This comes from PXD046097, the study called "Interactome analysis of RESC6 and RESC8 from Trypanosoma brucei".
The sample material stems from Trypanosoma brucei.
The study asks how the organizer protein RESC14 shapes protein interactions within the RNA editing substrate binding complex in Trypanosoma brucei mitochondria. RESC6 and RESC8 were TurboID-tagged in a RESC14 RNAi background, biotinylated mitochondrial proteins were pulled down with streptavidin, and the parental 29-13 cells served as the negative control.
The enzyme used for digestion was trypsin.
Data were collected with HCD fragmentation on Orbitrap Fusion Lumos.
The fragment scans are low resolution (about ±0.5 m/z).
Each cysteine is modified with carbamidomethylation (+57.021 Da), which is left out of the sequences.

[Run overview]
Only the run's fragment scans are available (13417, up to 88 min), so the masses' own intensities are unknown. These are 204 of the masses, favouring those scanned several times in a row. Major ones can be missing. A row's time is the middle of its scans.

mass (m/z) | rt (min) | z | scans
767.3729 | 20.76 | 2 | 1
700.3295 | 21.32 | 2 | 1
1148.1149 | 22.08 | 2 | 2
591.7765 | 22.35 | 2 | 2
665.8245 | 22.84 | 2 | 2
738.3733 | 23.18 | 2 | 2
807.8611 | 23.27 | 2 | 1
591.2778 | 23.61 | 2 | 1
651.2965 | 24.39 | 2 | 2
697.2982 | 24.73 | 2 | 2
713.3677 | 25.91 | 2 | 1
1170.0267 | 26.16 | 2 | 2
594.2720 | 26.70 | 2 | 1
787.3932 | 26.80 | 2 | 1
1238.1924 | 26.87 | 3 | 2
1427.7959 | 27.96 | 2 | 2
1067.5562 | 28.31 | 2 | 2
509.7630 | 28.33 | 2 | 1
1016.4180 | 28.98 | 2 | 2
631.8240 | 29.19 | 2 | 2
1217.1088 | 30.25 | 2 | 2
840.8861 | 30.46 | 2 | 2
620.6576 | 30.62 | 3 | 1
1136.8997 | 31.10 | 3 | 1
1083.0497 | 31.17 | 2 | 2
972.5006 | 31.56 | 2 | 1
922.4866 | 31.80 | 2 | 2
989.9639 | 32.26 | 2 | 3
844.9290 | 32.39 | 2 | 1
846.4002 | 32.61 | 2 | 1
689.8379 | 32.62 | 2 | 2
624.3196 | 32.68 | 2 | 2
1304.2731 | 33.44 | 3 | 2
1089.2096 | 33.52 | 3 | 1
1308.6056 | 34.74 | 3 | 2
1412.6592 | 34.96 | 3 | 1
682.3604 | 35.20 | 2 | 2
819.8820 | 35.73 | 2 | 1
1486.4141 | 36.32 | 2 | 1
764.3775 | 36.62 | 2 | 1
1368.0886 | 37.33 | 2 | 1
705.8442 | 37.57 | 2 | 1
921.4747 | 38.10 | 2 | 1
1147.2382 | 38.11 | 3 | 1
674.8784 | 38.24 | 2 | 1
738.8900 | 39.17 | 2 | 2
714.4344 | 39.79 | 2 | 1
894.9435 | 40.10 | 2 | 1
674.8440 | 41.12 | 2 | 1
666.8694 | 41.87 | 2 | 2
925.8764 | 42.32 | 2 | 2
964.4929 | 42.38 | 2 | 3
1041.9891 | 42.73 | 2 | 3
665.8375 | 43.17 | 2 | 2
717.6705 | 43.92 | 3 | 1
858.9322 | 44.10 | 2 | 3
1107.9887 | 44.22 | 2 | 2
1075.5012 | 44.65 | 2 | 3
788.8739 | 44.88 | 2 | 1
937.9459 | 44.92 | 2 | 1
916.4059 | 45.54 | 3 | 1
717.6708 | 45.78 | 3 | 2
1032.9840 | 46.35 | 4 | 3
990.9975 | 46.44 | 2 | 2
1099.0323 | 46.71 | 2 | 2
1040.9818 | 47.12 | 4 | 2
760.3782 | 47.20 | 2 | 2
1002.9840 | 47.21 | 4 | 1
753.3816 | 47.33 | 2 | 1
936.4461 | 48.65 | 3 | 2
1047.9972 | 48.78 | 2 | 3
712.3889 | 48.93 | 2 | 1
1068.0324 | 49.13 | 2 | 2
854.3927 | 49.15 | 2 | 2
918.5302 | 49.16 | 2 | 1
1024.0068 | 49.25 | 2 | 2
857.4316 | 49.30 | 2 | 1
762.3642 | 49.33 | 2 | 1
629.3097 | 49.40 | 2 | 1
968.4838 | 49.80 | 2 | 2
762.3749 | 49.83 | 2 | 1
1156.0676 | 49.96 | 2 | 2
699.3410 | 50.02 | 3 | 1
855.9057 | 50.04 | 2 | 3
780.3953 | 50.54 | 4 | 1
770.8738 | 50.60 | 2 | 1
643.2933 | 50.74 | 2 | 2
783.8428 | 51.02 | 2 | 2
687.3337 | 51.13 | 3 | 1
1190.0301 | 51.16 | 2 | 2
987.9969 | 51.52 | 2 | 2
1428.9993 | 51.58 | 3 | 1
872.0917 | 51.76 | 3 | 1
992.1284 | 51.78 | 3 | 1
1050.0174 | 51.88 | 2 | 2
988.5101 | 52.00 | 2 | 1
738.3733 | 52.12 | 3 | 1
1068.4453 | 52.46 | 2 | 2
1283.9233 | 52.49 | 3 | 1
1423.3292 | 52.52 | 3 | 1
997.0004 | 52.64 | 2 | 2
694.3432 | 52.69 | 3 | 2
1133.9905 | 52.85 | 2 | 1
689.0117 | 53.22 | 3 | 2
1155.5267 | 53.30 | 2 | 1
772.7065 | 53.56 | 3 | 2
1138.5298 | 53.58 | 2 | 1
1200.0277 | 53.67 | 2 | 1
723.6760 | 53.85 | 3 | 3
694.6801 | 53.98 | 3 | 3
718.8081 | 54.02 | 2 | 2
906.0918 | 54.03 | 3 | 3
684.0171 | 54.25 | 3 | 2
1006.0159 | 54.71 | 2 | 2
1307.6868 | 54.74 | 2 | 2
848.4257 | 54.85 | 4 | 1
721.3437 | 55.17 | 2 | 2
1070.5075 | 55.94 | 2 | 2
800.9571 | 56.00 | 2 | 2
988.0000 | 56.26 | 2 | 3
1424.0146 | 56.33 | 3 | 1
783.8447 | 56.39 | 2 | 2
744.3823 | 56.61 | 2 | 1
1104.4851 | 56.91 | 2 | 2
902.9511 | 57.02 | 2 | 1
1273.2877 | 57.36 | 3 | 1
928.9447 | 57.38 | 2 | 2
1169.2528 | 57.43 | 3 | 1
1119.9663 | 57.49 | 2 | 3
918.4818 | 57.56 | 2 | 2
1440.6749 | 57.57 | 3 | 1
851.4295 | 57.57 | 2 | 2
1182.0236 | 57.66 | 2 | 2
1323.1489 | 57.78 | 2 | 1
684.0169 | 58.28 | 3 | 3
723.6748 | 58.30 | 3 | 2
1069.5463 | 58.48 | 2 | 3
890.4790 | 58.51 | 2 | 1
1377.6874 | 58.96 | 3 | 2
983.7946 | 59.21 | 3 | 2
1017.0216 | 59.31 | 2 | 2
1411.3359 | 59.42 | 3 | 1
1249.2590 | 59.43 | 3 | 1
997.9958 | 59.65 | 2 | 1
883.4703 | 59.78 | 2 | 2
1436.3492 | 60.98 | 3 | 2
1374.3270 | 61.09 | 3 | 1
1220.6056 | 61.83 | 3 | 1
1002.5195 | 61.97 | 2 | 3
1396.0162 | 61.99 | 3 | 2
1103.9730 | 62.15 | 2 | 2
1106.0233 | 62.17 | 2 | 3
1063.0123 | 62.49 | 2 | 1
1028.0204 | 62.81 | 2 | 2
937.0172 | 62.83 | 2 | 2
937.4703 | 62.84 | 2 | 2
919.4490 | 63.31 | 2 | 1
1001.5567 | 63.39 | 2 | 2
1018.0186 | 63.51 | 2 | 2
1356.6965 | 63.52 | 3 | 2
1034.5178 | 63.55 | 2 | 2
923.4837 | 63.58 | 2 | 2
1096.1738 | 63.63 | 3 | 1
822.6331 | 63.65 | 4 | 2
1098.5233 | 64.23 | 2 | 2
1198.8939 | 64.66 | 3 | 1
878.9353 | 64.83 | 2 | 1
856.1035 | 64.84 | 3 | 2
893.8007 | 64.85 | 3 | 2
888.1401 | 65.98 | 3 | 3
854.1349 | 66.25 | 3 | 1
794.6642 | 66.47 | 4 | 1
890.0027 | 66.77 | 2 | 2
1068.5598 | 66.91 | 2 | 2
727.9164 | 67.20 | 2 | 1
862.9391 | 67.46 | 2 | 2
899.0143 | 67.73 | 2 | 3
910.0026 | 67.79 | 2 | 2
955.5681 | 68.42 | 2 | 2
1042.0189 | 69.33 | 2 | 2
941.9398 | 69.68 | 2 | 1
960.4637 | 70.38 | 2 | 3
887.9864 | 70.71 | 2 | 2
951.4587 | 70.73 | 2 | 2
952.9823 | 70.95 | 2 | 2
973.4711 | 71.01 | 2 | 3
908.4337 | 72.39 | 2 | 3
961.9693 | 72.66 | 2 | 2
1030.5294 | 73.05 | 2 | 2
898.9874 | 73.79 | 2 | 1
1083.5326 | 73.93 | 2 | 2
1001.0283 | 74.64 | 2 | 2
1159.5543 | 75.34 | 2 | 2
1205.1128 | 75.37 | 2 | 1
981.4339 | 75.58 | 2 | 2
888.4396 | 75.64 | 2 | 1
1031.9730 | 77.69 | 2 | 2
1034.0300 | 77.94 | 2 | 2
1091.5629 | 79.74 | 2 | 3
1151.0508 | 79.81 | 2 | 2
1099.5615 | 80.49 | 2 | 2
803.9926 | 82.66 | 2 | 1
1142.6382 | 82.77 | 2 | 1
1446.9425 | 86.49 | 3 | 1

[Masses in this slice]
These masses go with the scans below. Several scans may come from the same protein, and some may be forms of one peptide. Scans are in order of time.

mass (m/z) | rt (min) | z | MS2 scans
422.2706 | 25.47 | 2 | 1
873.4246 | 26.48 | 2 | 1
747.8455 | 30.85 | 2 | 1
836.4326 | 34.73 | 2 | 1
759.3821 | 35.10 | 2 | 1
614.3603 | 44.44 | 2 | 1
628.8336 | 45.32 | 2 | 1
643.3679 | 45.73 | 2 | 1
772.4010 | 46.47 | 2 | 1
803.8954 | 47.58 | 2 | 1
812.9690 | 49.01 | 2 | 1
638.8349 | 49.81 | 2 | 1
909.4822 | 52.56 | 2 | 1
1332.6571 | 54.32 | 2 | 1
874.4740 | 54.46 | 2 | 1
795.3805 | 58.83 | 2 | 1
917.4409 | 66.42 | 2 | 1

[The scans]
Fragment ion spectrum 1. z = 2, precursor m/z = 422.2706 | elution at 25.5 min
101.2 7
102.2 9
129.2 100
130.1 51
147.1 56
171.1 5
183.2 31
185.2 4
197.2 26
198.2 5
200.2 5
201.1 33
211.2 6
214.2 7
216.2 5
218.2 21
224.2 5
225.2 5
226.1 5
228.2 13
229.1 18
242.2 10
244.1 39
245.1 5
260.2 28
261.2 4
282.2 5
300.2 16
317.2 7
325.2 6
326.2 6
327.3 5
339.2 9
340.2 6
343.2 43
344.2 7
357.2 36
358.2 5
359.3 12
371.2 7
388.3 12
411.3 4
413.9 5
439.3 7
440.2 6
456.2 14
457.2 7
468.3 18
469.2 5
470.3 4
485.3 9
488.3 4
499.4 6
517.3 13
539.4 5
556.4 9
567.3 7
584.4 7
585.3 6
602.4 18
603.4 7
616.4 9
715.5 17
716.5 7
Annotated peaks: 147.1 (y1), 260.2 (y2), 359.3 (y3), 488.3 (y4), 602.4 (y5), 715.5 (y6), 242.2 (b2), 485.3 (b4), 129.2 (y1-H2O), 224.2 (b2-H2O), 225.2 (b2-NH3), 339.2 (b3-NH3), 468.3 (b4-NH3), 567.3 (b5-NH3), 101.2 (a1), 214.2 (a2), 556.4 (a5), 469.2 (b4-NH3 13C), 603.4 (y5 13C), 716.5 (y6 13C)
Top candidate: KINEVLK (90%)
Protein: RNA-editing substrate-binding complex 8 protein HEAT repeats domain-containing protein (Tb10.6k15.0150, Q389W4)

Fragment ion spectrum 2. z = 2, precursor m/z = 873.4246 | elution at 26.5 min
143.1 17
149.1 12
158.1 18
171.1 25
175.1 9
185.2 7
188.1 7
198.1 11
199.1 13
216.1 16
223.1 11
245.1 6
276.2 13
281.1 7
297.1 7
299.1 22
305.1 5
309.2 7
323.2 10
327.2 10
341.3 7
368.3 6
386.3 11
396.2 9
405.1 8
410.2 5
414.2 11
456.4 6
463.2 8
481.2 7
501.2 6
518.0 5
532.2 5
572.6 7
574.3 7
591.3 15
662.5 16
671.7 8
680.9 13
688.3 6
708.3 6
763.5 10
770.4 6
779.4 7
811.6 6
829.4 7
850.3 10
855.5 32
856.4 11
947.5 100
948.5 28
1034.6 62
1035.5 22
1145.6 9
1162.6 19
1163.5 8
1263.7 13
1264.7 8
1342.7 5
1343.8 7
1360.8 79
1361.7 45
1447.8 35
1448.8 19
Annotated peaks: 175.1 (y1), 276.2 (y2), 405.1 (y3), 591.3 (y5), 662.5 (y6), 763.5 (y7), 850.3 (y8), 947.5 (y9), 1034.6 (y10), 518.0 (y10++), 1162.6 (y11), 1263.7 (y12), 1360.8 (y13), 680.9 (y13++), 1447.8 (y14), 171.1 (b2), 299.1 (b3), 386.3 (b4), 574.3 (y5-NH3), 1145.6 (y11-NH3), 1342.7 (y13-H2O), 1343.8 (y13-NH3), 779.4 (y15-H2O++), 281.1 (b3-H2O), 368.3 (b4-H2O), 143.1 (a2), 948.5 (y9 13C), 1035.5 (y10 13C), 1163.5 (y11 13C), 1264.7 (y12 13C), 1361.7 (y13 13C), 1448.8 (y14 13C)
Top candidate: GLQSPTQSPSTAGEETR (99%)
Protein: REH2 DRSM domain-containing protein (Tb08.5H5.450, Q57UJ4)

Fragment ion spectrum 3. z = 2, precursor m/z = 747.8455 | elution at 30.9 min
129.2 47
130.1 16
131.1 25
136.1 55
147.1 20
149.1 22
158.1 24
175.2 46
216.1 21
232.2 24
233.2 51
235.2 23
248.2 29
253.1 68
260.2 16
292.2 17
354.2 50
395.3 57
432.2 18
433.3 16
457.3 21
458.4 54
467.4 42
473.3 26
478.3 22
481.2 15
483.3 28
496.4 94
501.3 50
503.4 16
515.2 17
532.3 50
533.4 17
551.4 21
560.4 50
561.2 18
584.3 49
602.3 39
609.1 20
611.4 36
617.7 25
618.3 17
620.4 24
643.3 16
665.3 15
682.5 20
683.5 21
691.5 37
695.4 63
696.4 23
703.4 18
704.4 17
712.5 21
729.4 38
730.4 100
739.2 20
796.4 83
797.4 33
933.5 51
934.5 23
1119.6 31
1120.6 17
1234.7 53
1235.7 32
Annotated peaks: 175.2 (y1), 232.2 (y2), 395.3 (y3), 532.3 (y4), 695.4 (y5), 796.4 (y6), 933.5 (y7), 467.4 (y7++), 1119.6 (y9), 560.4 (y9++), 1234.7 (y10), 691.5 (y11++), 433.3 (b4), 158.1 (y1-NH3), 515.2 (y4-NH3), 233.2 (a2), 739.2 (p-H2O++), 136.1 (imm(Y)), 533.4 (y4 13C), 696.4 (y5 13C), 797.4 (y6 13C), 934.5 (y7 13C), 1120.6 (y9 13C), 1235.7 (y10 13C)
Top candidate: LFDGEHTYHYGR (99%)
Protein: Short-chain dehydrogenase, putative (Tb08.11J15.120, Q57YP3)

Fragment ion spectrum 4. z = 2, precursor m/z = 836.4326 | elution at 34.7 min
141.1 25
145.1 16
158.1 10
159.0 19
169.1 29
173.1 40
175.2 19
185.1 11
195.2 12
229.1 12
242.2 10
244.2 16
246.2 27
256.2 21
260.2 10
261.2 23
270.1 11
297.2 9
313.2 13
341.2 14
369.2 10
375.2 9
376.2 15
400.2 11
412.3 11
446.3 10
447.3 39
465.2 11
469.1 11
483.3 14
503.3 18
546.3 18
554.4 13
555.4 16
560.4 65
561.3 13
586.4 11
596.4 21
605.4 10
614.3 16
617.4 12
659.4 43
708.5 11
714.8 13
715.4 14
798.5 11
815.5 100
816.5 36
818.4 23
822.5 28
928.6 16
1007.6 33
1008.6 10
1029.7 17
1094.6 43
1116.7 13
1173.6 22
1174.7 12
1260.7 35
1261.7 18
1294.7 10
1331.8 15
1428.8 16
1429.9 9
Annotated peaks: 261.2 (y2), 376.2 (y3), 447.3 (y4), 546.3 (y5), 617.4 (y6), 815.5 (y8), 928.6 (y9), 1029.7 (y10), 1116.7 (y11), 1173.6 (y12), 1260.7 (y13), 1331.8 (y14), 1428.8 (y15), 173.1 (b2), 244.2 (b3), 341.2 (b4), 412.3 (b5), 798.5 (y8-NH3), 145.1 (a2), 313.2 (a4), 816.5 (y8 13C), 1174.7 (y12 13C), 1261.7 (y13 13C), 1429.9 (y15 13C)
Top candidate: TAAPASGSTLPTAVADNK (99%)
Protein: REH2 DRSM domain-containing protein (Tb08.5H5.450, Q57UJ4)

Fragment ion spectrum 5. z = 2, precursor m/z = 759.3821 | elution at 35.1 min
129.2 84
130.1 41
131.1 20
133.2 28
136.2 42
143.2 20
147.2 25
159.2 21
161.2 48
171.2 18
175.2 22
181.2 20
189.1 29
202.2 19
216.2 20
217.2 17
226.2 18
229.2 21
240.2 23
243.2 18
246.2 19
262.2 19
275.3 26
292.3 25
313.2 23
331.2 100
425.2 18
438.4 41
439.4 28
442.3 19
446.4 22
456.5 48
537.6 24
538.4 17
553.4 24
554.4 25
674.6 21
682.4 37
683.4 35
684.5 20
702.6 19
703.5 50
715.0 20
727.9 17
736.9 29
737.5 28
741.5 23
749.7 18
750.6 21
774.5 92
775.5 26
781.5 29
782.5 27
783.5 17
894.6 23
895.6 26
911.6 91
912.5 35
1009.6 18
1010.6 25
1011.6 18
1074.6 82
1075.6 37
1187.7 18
Annotated peaks: 175.2 (y1), 262.2 (y2), 446.4 (y4), 703.5 (y6), 774.5 (y7), 911.6 (y8), 456.5 (y8++), 1074.6 (y9), 1187.7 (y10), 674.6 (y11++), 171.2 (b2), 331.2 (b3), 313.2 (b3-H2O), 143.2 (a2), 750.6 (p-H2O++), 136.2 (imm(Y)), 775.5 (y7 13C), 912.5 (y8 13C), 1075.6 (y9 13C)
Top candidate: LGCIYHAQELASR (99%)
Protein: Short-chain dehydrogenase, putative (Tb08.11J15.120, Q57YP3)

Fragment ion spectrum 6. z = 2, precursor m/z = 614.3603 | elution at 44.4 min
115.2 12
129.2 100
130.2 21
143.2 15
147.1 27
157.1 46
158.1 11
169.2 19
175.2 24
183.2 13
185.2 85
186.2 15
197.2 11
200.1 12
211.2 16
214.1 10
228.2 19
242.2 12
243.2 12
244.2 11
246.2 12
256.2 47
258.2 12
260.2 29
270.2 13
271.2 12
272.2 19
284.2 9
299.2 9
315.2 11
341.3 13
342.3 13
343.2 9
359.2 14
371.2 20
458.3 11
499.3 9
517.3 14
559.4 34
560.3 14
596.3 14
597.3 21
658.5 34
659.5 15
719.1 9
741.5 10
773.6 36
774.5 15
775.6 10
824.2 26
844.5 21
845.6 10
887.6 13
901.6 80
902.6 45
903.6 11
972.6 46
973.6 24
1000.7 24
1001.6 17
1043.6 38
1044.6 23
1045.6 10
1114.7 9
Annotated peaks: 175.2 (y1), 246.2 (y2), 359.2 (y3), 458.3 (y4), 559.4 (y5), 658.5 (y6), 773.6 (y7), 844.5 (y8), 901.6 (y9), 972.6 (y10), 1043.6 (y11), 1114.7 (y12), 185.2 (b2), 256.2 (b3), 341.3 (y3-H2O), 342.3 (y3-NH3), 299.2 (a4), 157.1 (a2 or y1-H2O), 228.2 (a3 or y2-H2O), 560.3 (y5 13C), 659.5 (y6 13C), 774.5 (y7 13C), 845.6 (y8 13C), 902.6 (y9 13C), 973.6 (y10 13C), 1044.6 (y11 13C)
Top candidate: LAAAGADVTVLAR (99%)
Protein: Short-chain dehydrogenase, putative (Tb08.11J15.120, Q57YP3)

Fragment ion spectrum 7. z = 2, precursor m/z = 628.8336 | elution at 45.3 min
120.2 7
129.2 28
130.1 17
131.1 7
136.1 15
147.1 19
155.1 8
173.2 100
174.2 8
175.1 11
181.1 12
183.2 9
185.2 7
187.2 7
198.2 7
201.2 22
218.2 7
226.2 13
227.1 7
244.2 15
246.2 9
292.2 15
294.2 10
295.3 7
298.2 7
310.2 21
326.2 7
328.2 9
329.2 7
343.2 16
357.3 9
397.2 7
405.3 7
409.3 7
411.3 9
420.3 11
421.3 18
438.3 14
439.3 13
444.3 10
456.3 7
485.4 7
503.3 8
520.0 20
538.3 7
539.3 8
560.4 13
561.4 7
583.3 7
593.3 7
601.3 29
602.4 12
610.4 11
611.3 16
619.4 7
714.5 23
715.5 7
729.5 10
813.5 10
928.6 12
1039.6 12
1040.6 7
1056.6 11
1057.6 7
Annotated peaks: 147.1 (y1), 310.2 (y2), 438.3 (y3), 601.3 (y4), 714.5 (y5), 813.5 (y6), 928.6 (y7), 1056.6 (y8), 201.2 (b2), 329.2 (b3), 444.3 (b4), 129.2 (y1-H2O), 292.2 (y2-H2O), 420.3 (y3-H2O), 421.3 (y3-NH3), 583.3 (y4-H2O), 1039.6 (y8-NH3), 183.2 (b2-H2O), 173.2 (a2), 136.1 (imm(Y)), 602.4 (y4 13C), 715.5 (y5 13C), 1040.6 (y8-NH3 13C), 1057.6 (y8 13C)
Top candidate: TVQDVLYQYK (99%)
Protein: DUF2779 domain-containing protein (Tb11.02.4660, Q384Y7)

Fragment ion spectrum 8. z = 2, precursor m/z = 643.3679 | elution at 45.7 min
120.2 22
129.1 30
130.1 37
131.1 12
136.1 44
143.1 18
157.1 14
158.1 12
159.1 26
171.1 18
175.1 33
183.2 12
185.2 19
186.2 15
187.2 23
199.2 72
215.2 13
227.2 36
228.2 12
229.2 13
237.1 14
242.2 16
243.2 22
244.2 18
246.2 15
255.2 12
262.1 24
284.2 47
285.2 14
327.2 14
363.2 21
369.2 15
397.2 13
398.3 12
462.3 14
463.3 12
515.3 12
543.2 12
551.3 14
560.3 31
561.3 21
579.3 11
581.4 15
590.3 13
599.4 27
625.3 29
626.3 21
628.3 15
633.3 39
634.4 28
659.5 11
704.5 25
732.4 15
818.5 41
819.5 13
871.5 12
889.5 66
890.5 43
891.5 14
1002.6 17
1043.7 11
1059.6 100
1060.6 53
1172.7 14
Annotated peaks: 175.1 (y1), 262.1 (y2), 363.2 (y3), 590.3 (y5), 704.5 (y6), 818.5 (y7), 889.5 (y8), 1002.6 (y9), 1059.6 (y10), 1172.7 (y11), 227.2 (b2), 284.2 (b3), 397.2 (b4), 157.1 (y1-H2O), 199.2 (a2), 369.2 (a4), 819.5 (y7 13C), 890.5 (y8 13C), 1060.6 (y10 13C)
Top candidate: ILGLANNNITSR (99%)
Protein: Paraflagellar rod component (Tb10.6k15.0810, Q38A18)

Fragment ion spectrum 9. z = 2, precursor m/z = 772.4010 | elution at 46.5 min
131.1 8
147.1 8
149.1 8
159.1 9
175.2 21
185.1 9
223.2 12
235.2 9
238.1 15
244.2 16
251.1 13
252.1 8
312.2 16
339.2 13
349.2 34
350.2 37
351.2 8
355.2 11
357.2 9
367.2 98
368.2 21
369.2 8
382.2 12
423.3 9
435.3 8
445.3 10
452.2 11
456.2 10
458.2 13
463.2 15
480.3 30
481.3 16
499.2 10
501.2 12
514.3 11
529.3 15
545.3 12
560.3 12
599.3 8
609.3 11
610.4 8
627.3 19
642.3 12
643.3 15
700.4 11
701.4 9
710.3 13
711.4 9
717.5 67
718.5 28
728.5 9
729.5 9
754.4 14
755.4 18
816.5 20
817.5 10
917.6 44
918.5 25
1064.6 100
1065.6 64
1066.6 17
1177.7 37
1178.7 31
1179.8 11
Annotated peaks: 175.2 (y1), 717.5 (y7), 816.5 (y8), 917.6 (y9), 1064.6 (y10), 1177.7 (y11), 367.2 (b3), 480.3 (b4), 627.3 (b5), 728.5 (b6), 244.2 (y2-H2O), 349.2 (b3-H2O), 350.2 (b3-NH3), 463.2 (b4-NH3), 609.3 (b5-H2O), 710.3 (b6-H2O), 339.2 (a3), 452.2 (a4), 599.3 (a5), 700.4 (a6 or y7-NH3), 351.2 (b3-NH3 13C), 368.2 (b3 13C), 718.5 (y7 13C), 817.5 (y8 13C), 918.5 (y9 13C), 1065.6 (y10 13C), 1178.7 (y11 13C)
Top candidate: DNHLFTVPSTAVSR (90%)
Protein: DUF2779 domain-containing protein (Tb11.02.4660, Q384Y7)

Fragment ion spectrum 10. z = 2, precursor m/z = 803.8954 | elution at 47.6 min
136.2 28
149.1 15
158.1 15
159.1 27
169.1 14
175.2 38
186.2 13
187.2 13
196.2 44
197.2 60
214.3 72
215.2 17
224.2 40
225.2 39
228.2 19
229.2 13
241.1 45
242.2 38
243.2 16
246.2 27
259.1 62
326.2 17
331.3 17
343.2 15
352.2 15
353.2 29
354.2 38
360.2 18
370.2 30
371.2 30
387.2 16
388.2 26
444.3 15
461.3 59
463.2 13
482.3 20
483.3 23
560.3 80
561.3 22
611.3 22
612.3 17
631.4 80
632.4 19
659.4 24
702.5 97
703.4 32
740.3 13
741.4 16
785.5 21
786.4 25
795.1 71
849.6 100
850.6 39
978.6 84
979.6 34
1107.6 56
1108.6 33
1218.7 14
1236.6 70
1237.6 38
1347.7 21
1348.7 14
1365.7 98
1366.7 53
Annotated peaks: 175.2 (y1), 246.2 (y2), 360.2 (y3), 461.3 (y4), 560.3 (y5), 631.4 (y6), 702.5 (y7), 849.6 (y8), 978.6 (y9), 1107.6 (y10), 1236.6 (y11), 1365.7 (y12), 371.2 (b3), 158.1 (y1-NH3), 228.2 (y2-H2O), 444.3 (y4-NH3), 1218.7 (y11-H2O), 1347.7 (y12-H2O), 224.2 (b2-H2O), 353.2 (b3-H2O), 354.2 (b3-NH3), 482.3 (b4-H2O), 483.3 (b4-NH3), 611.3 (b5-H2O), 740.3 (b6-H2O), 741.4 (b6-NH3), 214.3 (a2), 343.2 (a3 or y3-NH3), 795.1 (p-H2O++), 561.3 (y5 13C), 632.4 (y6 13C), 703.4 (y7 13C), 850.6 (y8 13C), 979.6 (y9 13C), 1108.6 (y10 13C), 1237.6 (y11 13C), 1348.7 (y12-H2O 13C), 1366.7 (y12 13C)
Top candidate: QLEEEEFAAVTNAR (99%)
Protein: DUF2779 domain-containing protein (Tb11.02.4660, Q384Y7)

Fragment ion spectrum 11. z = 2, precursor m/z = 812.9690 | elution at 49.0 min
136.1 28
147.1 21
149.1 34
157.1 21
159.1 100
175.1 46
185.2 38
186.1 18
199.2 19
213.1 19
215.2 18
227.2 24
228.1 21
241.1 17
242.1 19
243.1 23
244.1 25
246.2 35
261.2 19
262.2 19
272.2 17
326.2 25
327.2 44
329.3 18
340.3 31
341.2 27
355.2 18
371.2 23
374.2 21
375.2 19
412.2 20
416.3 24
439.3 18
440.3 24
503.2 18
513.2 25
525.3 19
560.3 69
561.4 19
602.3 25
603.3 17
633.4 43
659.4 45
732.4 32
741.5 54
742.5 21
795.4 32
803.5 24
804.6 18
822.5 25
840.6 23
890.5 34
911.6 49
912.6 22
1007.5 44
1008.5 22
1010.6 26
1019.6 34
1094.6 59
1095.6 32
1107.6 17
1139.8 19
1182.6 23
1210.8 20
Annotated peaks: 175.1 (y1), 416.3 (y3), 741.5 (y6), 840.6 (y7), 911.6 (y8), 1010.6 (y9), 1139.8 (y10), 1210.8 (y11), 243.1 (b2), 1094.6 (b11), 157.1 (y1-H2O), 822.5 (y7-H2O), 326.2 (b3-H2O), 215.2 (a2), 742.5 (y6 13C), 912.6 (y8 13C), 1095.6 (b11 13C)
Top candidate: LETAAEVAVPLDLKR (99%)
Protein: DUF2779 domain-containing protein (Tb11.02.4660, Q384Y7)

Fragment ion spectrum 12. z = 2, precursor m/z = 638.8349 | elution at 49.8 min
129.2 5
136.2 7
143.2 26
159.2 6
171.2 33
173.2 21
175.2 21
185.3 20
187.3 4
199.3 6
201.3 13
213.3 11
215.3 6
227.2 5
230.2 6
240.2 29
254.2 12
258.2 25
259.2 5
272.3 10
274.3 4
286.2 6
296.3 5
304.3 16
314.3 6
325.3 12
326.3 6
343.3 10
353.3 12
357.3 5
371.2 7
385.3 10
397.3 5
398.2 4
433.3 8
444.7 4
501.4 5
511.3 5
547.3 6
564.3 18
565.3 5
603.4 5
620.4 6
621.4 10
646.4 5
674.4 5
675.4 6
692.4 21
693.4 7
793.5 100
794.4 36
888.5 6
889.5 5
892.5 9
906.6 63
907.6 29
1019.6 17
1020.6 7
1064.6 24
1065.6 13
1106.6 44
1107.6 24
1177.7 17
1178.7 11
Annotated peaks: 175.2 (y1), 304.3 (y2), 433.3 (y3), 564.3 (y4), 692.4 (y5), 793.5 (y6), 397.3 (y6++), 906.6 (y7), 1019.6 (y8), 1106.6 (y9), 1177.7 (y10), 171.2 (b2), 258.2 (b3), 371.2 (b4), 286.2 (y2-H2O), 547.3 (y4-NH3), 674.4 (y5-H2O), 675.4 (y5-NH3), 888.5 (y7-H2O), 240.2 (b3-H2O), 353.3 (b4-H2O), 143.2 (a2), 230.2 (a3), 343.3 (a4), 565.3 (y4 13C), 693.4 (y5 13C), 794.4 (y6 13C), 907.6 (y7 13C), 1020.6 (y8 13C), 1107.6 (y9 13C), 1178.7 (y10 13C)
Top candidate: VASLLTQMEER (99%)
Protein: Pentacotripeptide-repeat region of PRORP domain-containing protein (Tb09.211.3720, Q38DD7)

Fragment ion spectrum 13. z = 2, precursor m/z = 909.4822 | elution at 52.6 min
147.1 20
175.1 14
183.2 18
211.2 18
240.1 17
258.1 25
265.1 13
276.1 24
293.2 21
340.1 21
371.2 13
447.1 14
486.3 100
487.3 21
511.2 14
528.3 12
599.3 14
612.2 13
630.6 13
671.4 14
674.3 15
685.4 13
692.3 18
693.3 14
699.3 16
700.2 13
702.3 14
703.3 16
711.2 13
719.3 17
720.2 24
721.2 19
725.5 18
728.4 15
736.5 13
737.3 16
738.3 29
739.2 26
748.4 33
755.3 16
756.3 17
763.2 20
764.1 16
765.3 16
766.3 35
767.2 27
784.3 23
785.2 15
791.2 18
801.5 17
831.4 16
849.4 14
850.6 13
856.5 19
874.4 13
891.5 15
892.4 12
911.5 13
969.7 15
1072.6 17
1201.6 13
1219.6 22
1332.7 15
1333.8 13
Annotated peaks: 147.1 (y1), 276.1 (y2), 486.3 (y4), 599.3 (y5), 728.4 (y6), 856.5 (y7), 969.7 (y8), 293.2 (b2), 736.5 (b6), 849.4 (b7), 1219.6 (b10), 1332.7 (b11), 719.3 (b6-NH3), 831.4 (b7-H2O), 1072.6 (b9-H2O), 1201.6 (b10-H2O), 265.1 (a2), 487.3 (y4 13C), 1333.8 (b11 13C)
Top candidate: YEEGEKLLQEIPLEK (99%)
Protein: Pentacotripeptide-repeat region of PRORP domain-containing protein (Tb09.211.3720, Q38DD7)

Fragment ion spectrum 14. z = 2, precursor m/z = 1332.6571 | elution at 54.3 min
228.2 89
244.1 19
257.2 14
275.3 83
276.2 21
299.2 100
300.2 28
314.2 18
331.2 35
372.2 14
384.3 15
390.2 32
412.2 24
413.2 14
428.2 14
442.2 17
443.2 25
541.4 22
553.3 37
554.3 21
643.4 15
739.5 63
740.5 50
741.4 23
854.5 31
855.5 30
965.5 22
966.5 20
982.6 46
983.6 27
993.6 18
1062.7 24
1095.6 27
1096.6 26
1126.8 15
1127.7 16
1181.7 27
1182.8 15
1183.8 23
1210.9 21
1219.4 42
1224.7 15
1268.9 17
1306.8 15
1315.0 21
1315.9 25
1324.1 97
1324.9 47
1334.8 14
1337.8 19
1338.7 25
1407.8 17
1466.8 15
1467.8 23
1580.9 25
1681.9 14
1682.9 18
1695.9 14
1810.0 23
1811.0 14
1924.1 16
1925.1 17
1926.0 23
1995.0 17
Annotated peaks: 275.3 (y2), 390.2 (y3), 553.3 (y4), 739.5 (y5), 854.5 (y6), 1096.6 (y8), 1224.7 (y9), 1338.7 (y10), 1467.8 (y11), 1580.9 (y12), 1695.9 (y13), 1810.0 (y14), 1924.1 (y15), 1995.0 (y16), 1062.7 (y17++), 1183.8 (y19++), 1219.4 (y20++), 228.2 (b2), 299.2 (b3), 412.2 (b4), 541.4 (b5), 741.4 (b7), 1681.9 (b15), 1926.0 (b17), 257.2 (y2-H2O), 372.2 (y3-H2O), 965.5 (y7-H2O), 384.3 (a4), 1324.1 (p-H2O++), 1682.9 (b15 13C), 1811.0 (y14 13C), 1925.1 (y15 13C)
Top candidate: VQALEEANNDLENKIQ[Deamidated]DWYDKK (70%); VQALEEANNDLEN[Deamidated]KIQDWYDKK (20%)
The site of the modification is ambiguous.
Protein: Keratin, type I cytoskeletal 9 (KRT9, P35527, Homo sapiens) (or a close relative), a common contaminant

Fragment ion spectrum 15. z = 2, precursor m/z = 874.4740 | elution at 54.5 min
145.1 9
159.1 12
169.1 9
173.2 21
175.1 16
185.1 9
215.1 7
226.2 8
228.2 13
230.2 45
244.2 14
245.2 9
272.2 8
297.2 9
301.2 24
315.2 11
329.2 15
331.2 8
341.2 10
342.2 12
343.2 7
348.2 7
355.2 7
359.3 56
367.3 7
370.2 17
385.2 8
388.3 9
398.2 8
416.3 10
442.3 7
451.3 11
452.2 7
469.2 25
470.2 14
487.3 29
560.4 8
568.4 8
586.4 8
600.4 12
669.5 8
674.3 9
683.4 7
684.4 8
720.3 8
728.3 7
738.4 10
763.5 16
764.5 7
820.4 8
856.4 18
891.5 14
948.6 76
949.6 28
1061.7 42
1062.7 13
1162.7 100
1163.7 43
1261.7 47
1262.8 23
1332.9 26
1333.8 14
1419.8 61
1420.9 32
Annotated peaks: 175.1 (y1), 359.3 (y3), 600.4 (y5), 763.5 (y6), 891.5 (y7), 948.6 (y8), 1061.7 (y9), 1162.7 (y10), 1261.7 (y11), 1332.9 (y12), 1419.8 (y13), 173.2 (b2), 230.2 (b3), 329.2 (b4), 416.3 (b5), 586.4 (b7), 244.2 (y2-H2O), 341.2 (y3-H2O), 342.2 (y3-NH3), 398.2 (b5-H2O), 568.4 (b7-H2O), 669.5 (b8-H2O), 145.1 (a2), 301.2 (a4), 388.3 (a5), 469.2 (b6-H2O or y4-H2O), 487.3 (y4 or b6), 764.5 (y6 13C), 949.6 (y8 13C), 1062.7 (y9 13C), 1163.7 (y10 13C), 1262.8 (y11 13C), 1333.8 (y12 13C), 1420.9 (y13 13C)
Top candidate: TAGVSAVTLGQYLQPSR (99%)
Protein: Lipoyl synthase, mitochondrial (Tb10.61.1530, Q388A7)

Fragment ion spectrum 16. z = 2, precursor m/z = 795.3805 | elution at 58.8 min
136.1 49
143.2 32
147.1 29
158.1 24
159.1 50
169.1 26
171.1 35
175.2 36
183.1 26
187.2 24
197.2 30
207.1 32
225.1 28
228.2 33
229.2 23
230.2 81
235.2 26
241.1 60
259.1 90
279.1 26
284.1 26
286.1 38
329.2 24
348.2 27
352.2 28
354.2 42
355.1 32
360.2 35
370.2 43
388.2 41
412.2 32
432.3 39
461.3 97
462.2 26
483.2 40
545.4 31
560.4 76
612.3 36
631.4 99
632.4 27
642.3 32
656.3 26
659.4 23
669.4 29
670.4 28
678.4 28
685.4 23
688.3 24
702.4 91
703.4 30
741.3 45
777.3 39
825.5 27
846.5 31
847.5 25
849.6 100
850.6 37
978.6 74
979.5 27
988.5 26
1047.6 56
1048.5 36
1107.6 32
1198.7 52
Relative to scan 10, the neutral mass is about 17.03 Da lighter. Shared peaks include scan 10's y3, y4, y5, y6, y7, y8, y9 and y10. Moved by the same mass: scan 10's b3 to 354.2.
Annotated peaks: 175.2 (y1), 360.2 (y3), 461.3 (y4), 560.4 (y5), 631.4 (y6), 702.4 (y7), 849.6 (y8), 978.6 (y9), 1107.6 (y10), 225.1 (b2), 354.2 (b3), 483.2 (b4), 612.3 (b5), 741.3 (b6), 158.1 (y1-NH3), 228.2 (y2-H2O), 685.4 (y7-NH3), 207.1 (b2-H2O), 197.2 (a2), 462.2 (y4 13C), 632.4 (y6 13C), 703.4 (y7 13C), 850.6 (y8 13C), 979.5 (y9 13C)
Top candidate: [Gln->pyro-Glu]-QLEEEEFAAVTNAR (99%)
Protein: DUF2779 domain-containing protein (Tb11.02.4660, Q384Y7)

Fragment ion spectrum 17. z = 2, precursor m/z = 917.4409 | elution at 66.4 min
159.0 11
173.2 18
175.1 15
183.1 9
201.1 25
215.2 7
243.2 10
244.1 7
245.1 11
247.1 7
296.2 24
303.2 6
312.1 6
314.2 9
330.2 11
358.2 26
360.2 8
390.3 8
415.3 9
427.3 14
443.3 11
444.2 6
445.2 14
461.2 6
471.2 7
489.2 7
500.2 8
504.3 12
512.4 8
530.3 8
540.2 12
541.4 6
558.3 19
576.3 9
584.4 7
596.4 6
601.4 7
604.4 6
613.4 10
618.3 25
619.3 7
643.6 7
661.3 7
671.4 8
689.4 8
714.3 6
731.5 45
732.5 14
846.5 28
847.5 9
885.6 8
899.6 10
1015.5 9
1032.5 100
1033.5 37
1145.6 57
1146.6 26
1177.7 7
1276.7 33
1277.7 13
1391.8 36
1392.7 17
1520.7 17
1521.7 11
Annotated peaks: 175.1 (y1), 303.2 (y2), 390.3 (y3), 504.3 (y4), 618.3 (y5), 731.5 (y6), 846.5 (y7), 1032.5 (y9), 1145.6 (y10), 1276.7 (y11), 1391.8 (y12), 1520.7 (y13), 201.1 (b2), 314.2 (b3), 443.3 (b4), 558.3 (b5), 689.4 (b6), 601.4 (y5-NH3), 714.3 (y6-NH3), 1015.5 (y9-NH3), 183.1 (b2-H2O), 296.2 (b3-H2O), 540.2 (b5-H2O), 671.4 (b6-H2O), 173.2 (a2), 415.3 (a4), 530.3 (a5), 661.3 (a6), 899.6 (b8-H2O or y8-H2O), 619.3 (y5 13C), 732.5 (y6 13C), 847.5 (y7 13C), 1033.5 (y9 13C), 1146.6 (y10 13C), 1277.7 (y11 13C), 1392.7 (y12 13C), 1521.7 (y13 13C)
Top candidate: LSLEDMIDADINNSQR (99%)
Protein: DUF2779 domain-containing protein (Tb11.02.4660, Q384Y7)

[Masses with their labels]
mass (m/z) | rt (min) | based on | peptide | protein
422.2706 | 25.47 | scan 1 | KINEVLK | RNA-editing substrate-binding complex 8 protein HEAT repeats domain-containing protein (Q389W4)
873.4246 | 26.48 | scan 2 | GLQSPTQSPSTAGEETR | Tb08.5H5.450
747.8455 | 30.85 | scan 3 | LFDGEHTYHYGR | Tb08.11J15.120
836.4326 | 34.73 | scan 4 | TAAPASGSTLPTAVADNK | Tb08.5H5.450
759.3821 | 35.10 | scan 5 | LGCIYHAQELASR | Tb08.11J15.120
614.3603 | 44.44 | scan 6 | LAAAGADVTVLAR | Tb08.11J15.120
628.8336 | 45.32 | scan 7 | TVQDVLYQYK | DUF2779 domain-containing protein (Q384Y7)
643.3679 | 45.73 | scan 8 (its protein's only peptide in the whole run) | ILGLANNNITSR | Paraflagellar rod component (Q38A18) (rests on one peptide)
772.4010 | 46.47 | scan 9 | DNHLFTVPSTAVSR | DUF2779 domain-containing protein (Q384Y7)
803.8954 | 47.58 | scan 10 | QLEEEEFAAVTNAR | DUF2779 domain-containing protein (Q384Y7)
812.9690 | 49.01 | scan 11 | LETAAEVAVPLDLKR | DUF2779 domain-containing protein (Q384Y7)
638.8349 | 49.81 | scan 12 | VASLLTQMEER | Pentacotripeptide-repeat region of PRORP domain-containing protein (Q38DD7)
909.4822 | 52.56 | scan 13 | YEEGEKLLQEIPLEK | Pentacotripeptide-repeat region of PRORP domain-containing protein (Q38DD7)
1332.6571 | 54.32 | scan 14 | VQALEEANNDLENKIQ[Deamidated]DWYDKK (site uncertain) | KRT9 of Homo sapiens (or a close relative), a contaminant
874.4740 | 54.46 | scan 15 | TAGVSAVTLGQYLQPSR | Tb10.61.1530
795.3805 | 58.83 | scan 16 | [Gln->pyro-Glu]-QLEEEEFAAVTNAR | DUF2779 domain-containing protein (Q384Y7)
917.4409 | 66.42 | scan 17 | LSLEDMIDADINNSQR | DUF2779 domain-containing protein (Q384Y7)

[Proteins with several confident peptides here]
- Scans 2 and 4: 2 peptides of REH2 DRSM domain-containing protein (Tb08.5H5.450, Q57UJ4). These scans cover residues 299-316 and 959-975 of its 1048 residues.
- Scans 3, 5 and 6: 3 peptides of Short-chain dehydrogenase, putative (Tb08.11J15.120, Q57YP3). These scans cover residues 66-77, 164-176 and 321-333 of its 498 residues.
- Scans 7, 9, 10, 11, 16 and 17: 5 peptides of DUF2779 domain-containing protein (Tb11.02.4660, Q384Y7). These scans cover residues 295-309, 340-355, 544-557, 568-577 and 715-728 of its 967 residues.
- Scans 12 and 13: 2 peptides of Pentacotripeptide-repeat region of PRORP domain-containing protein (Tb09.211.3720, Q38DD7). These scans cover residues 195-209 and 947-957 of its 1022 residues.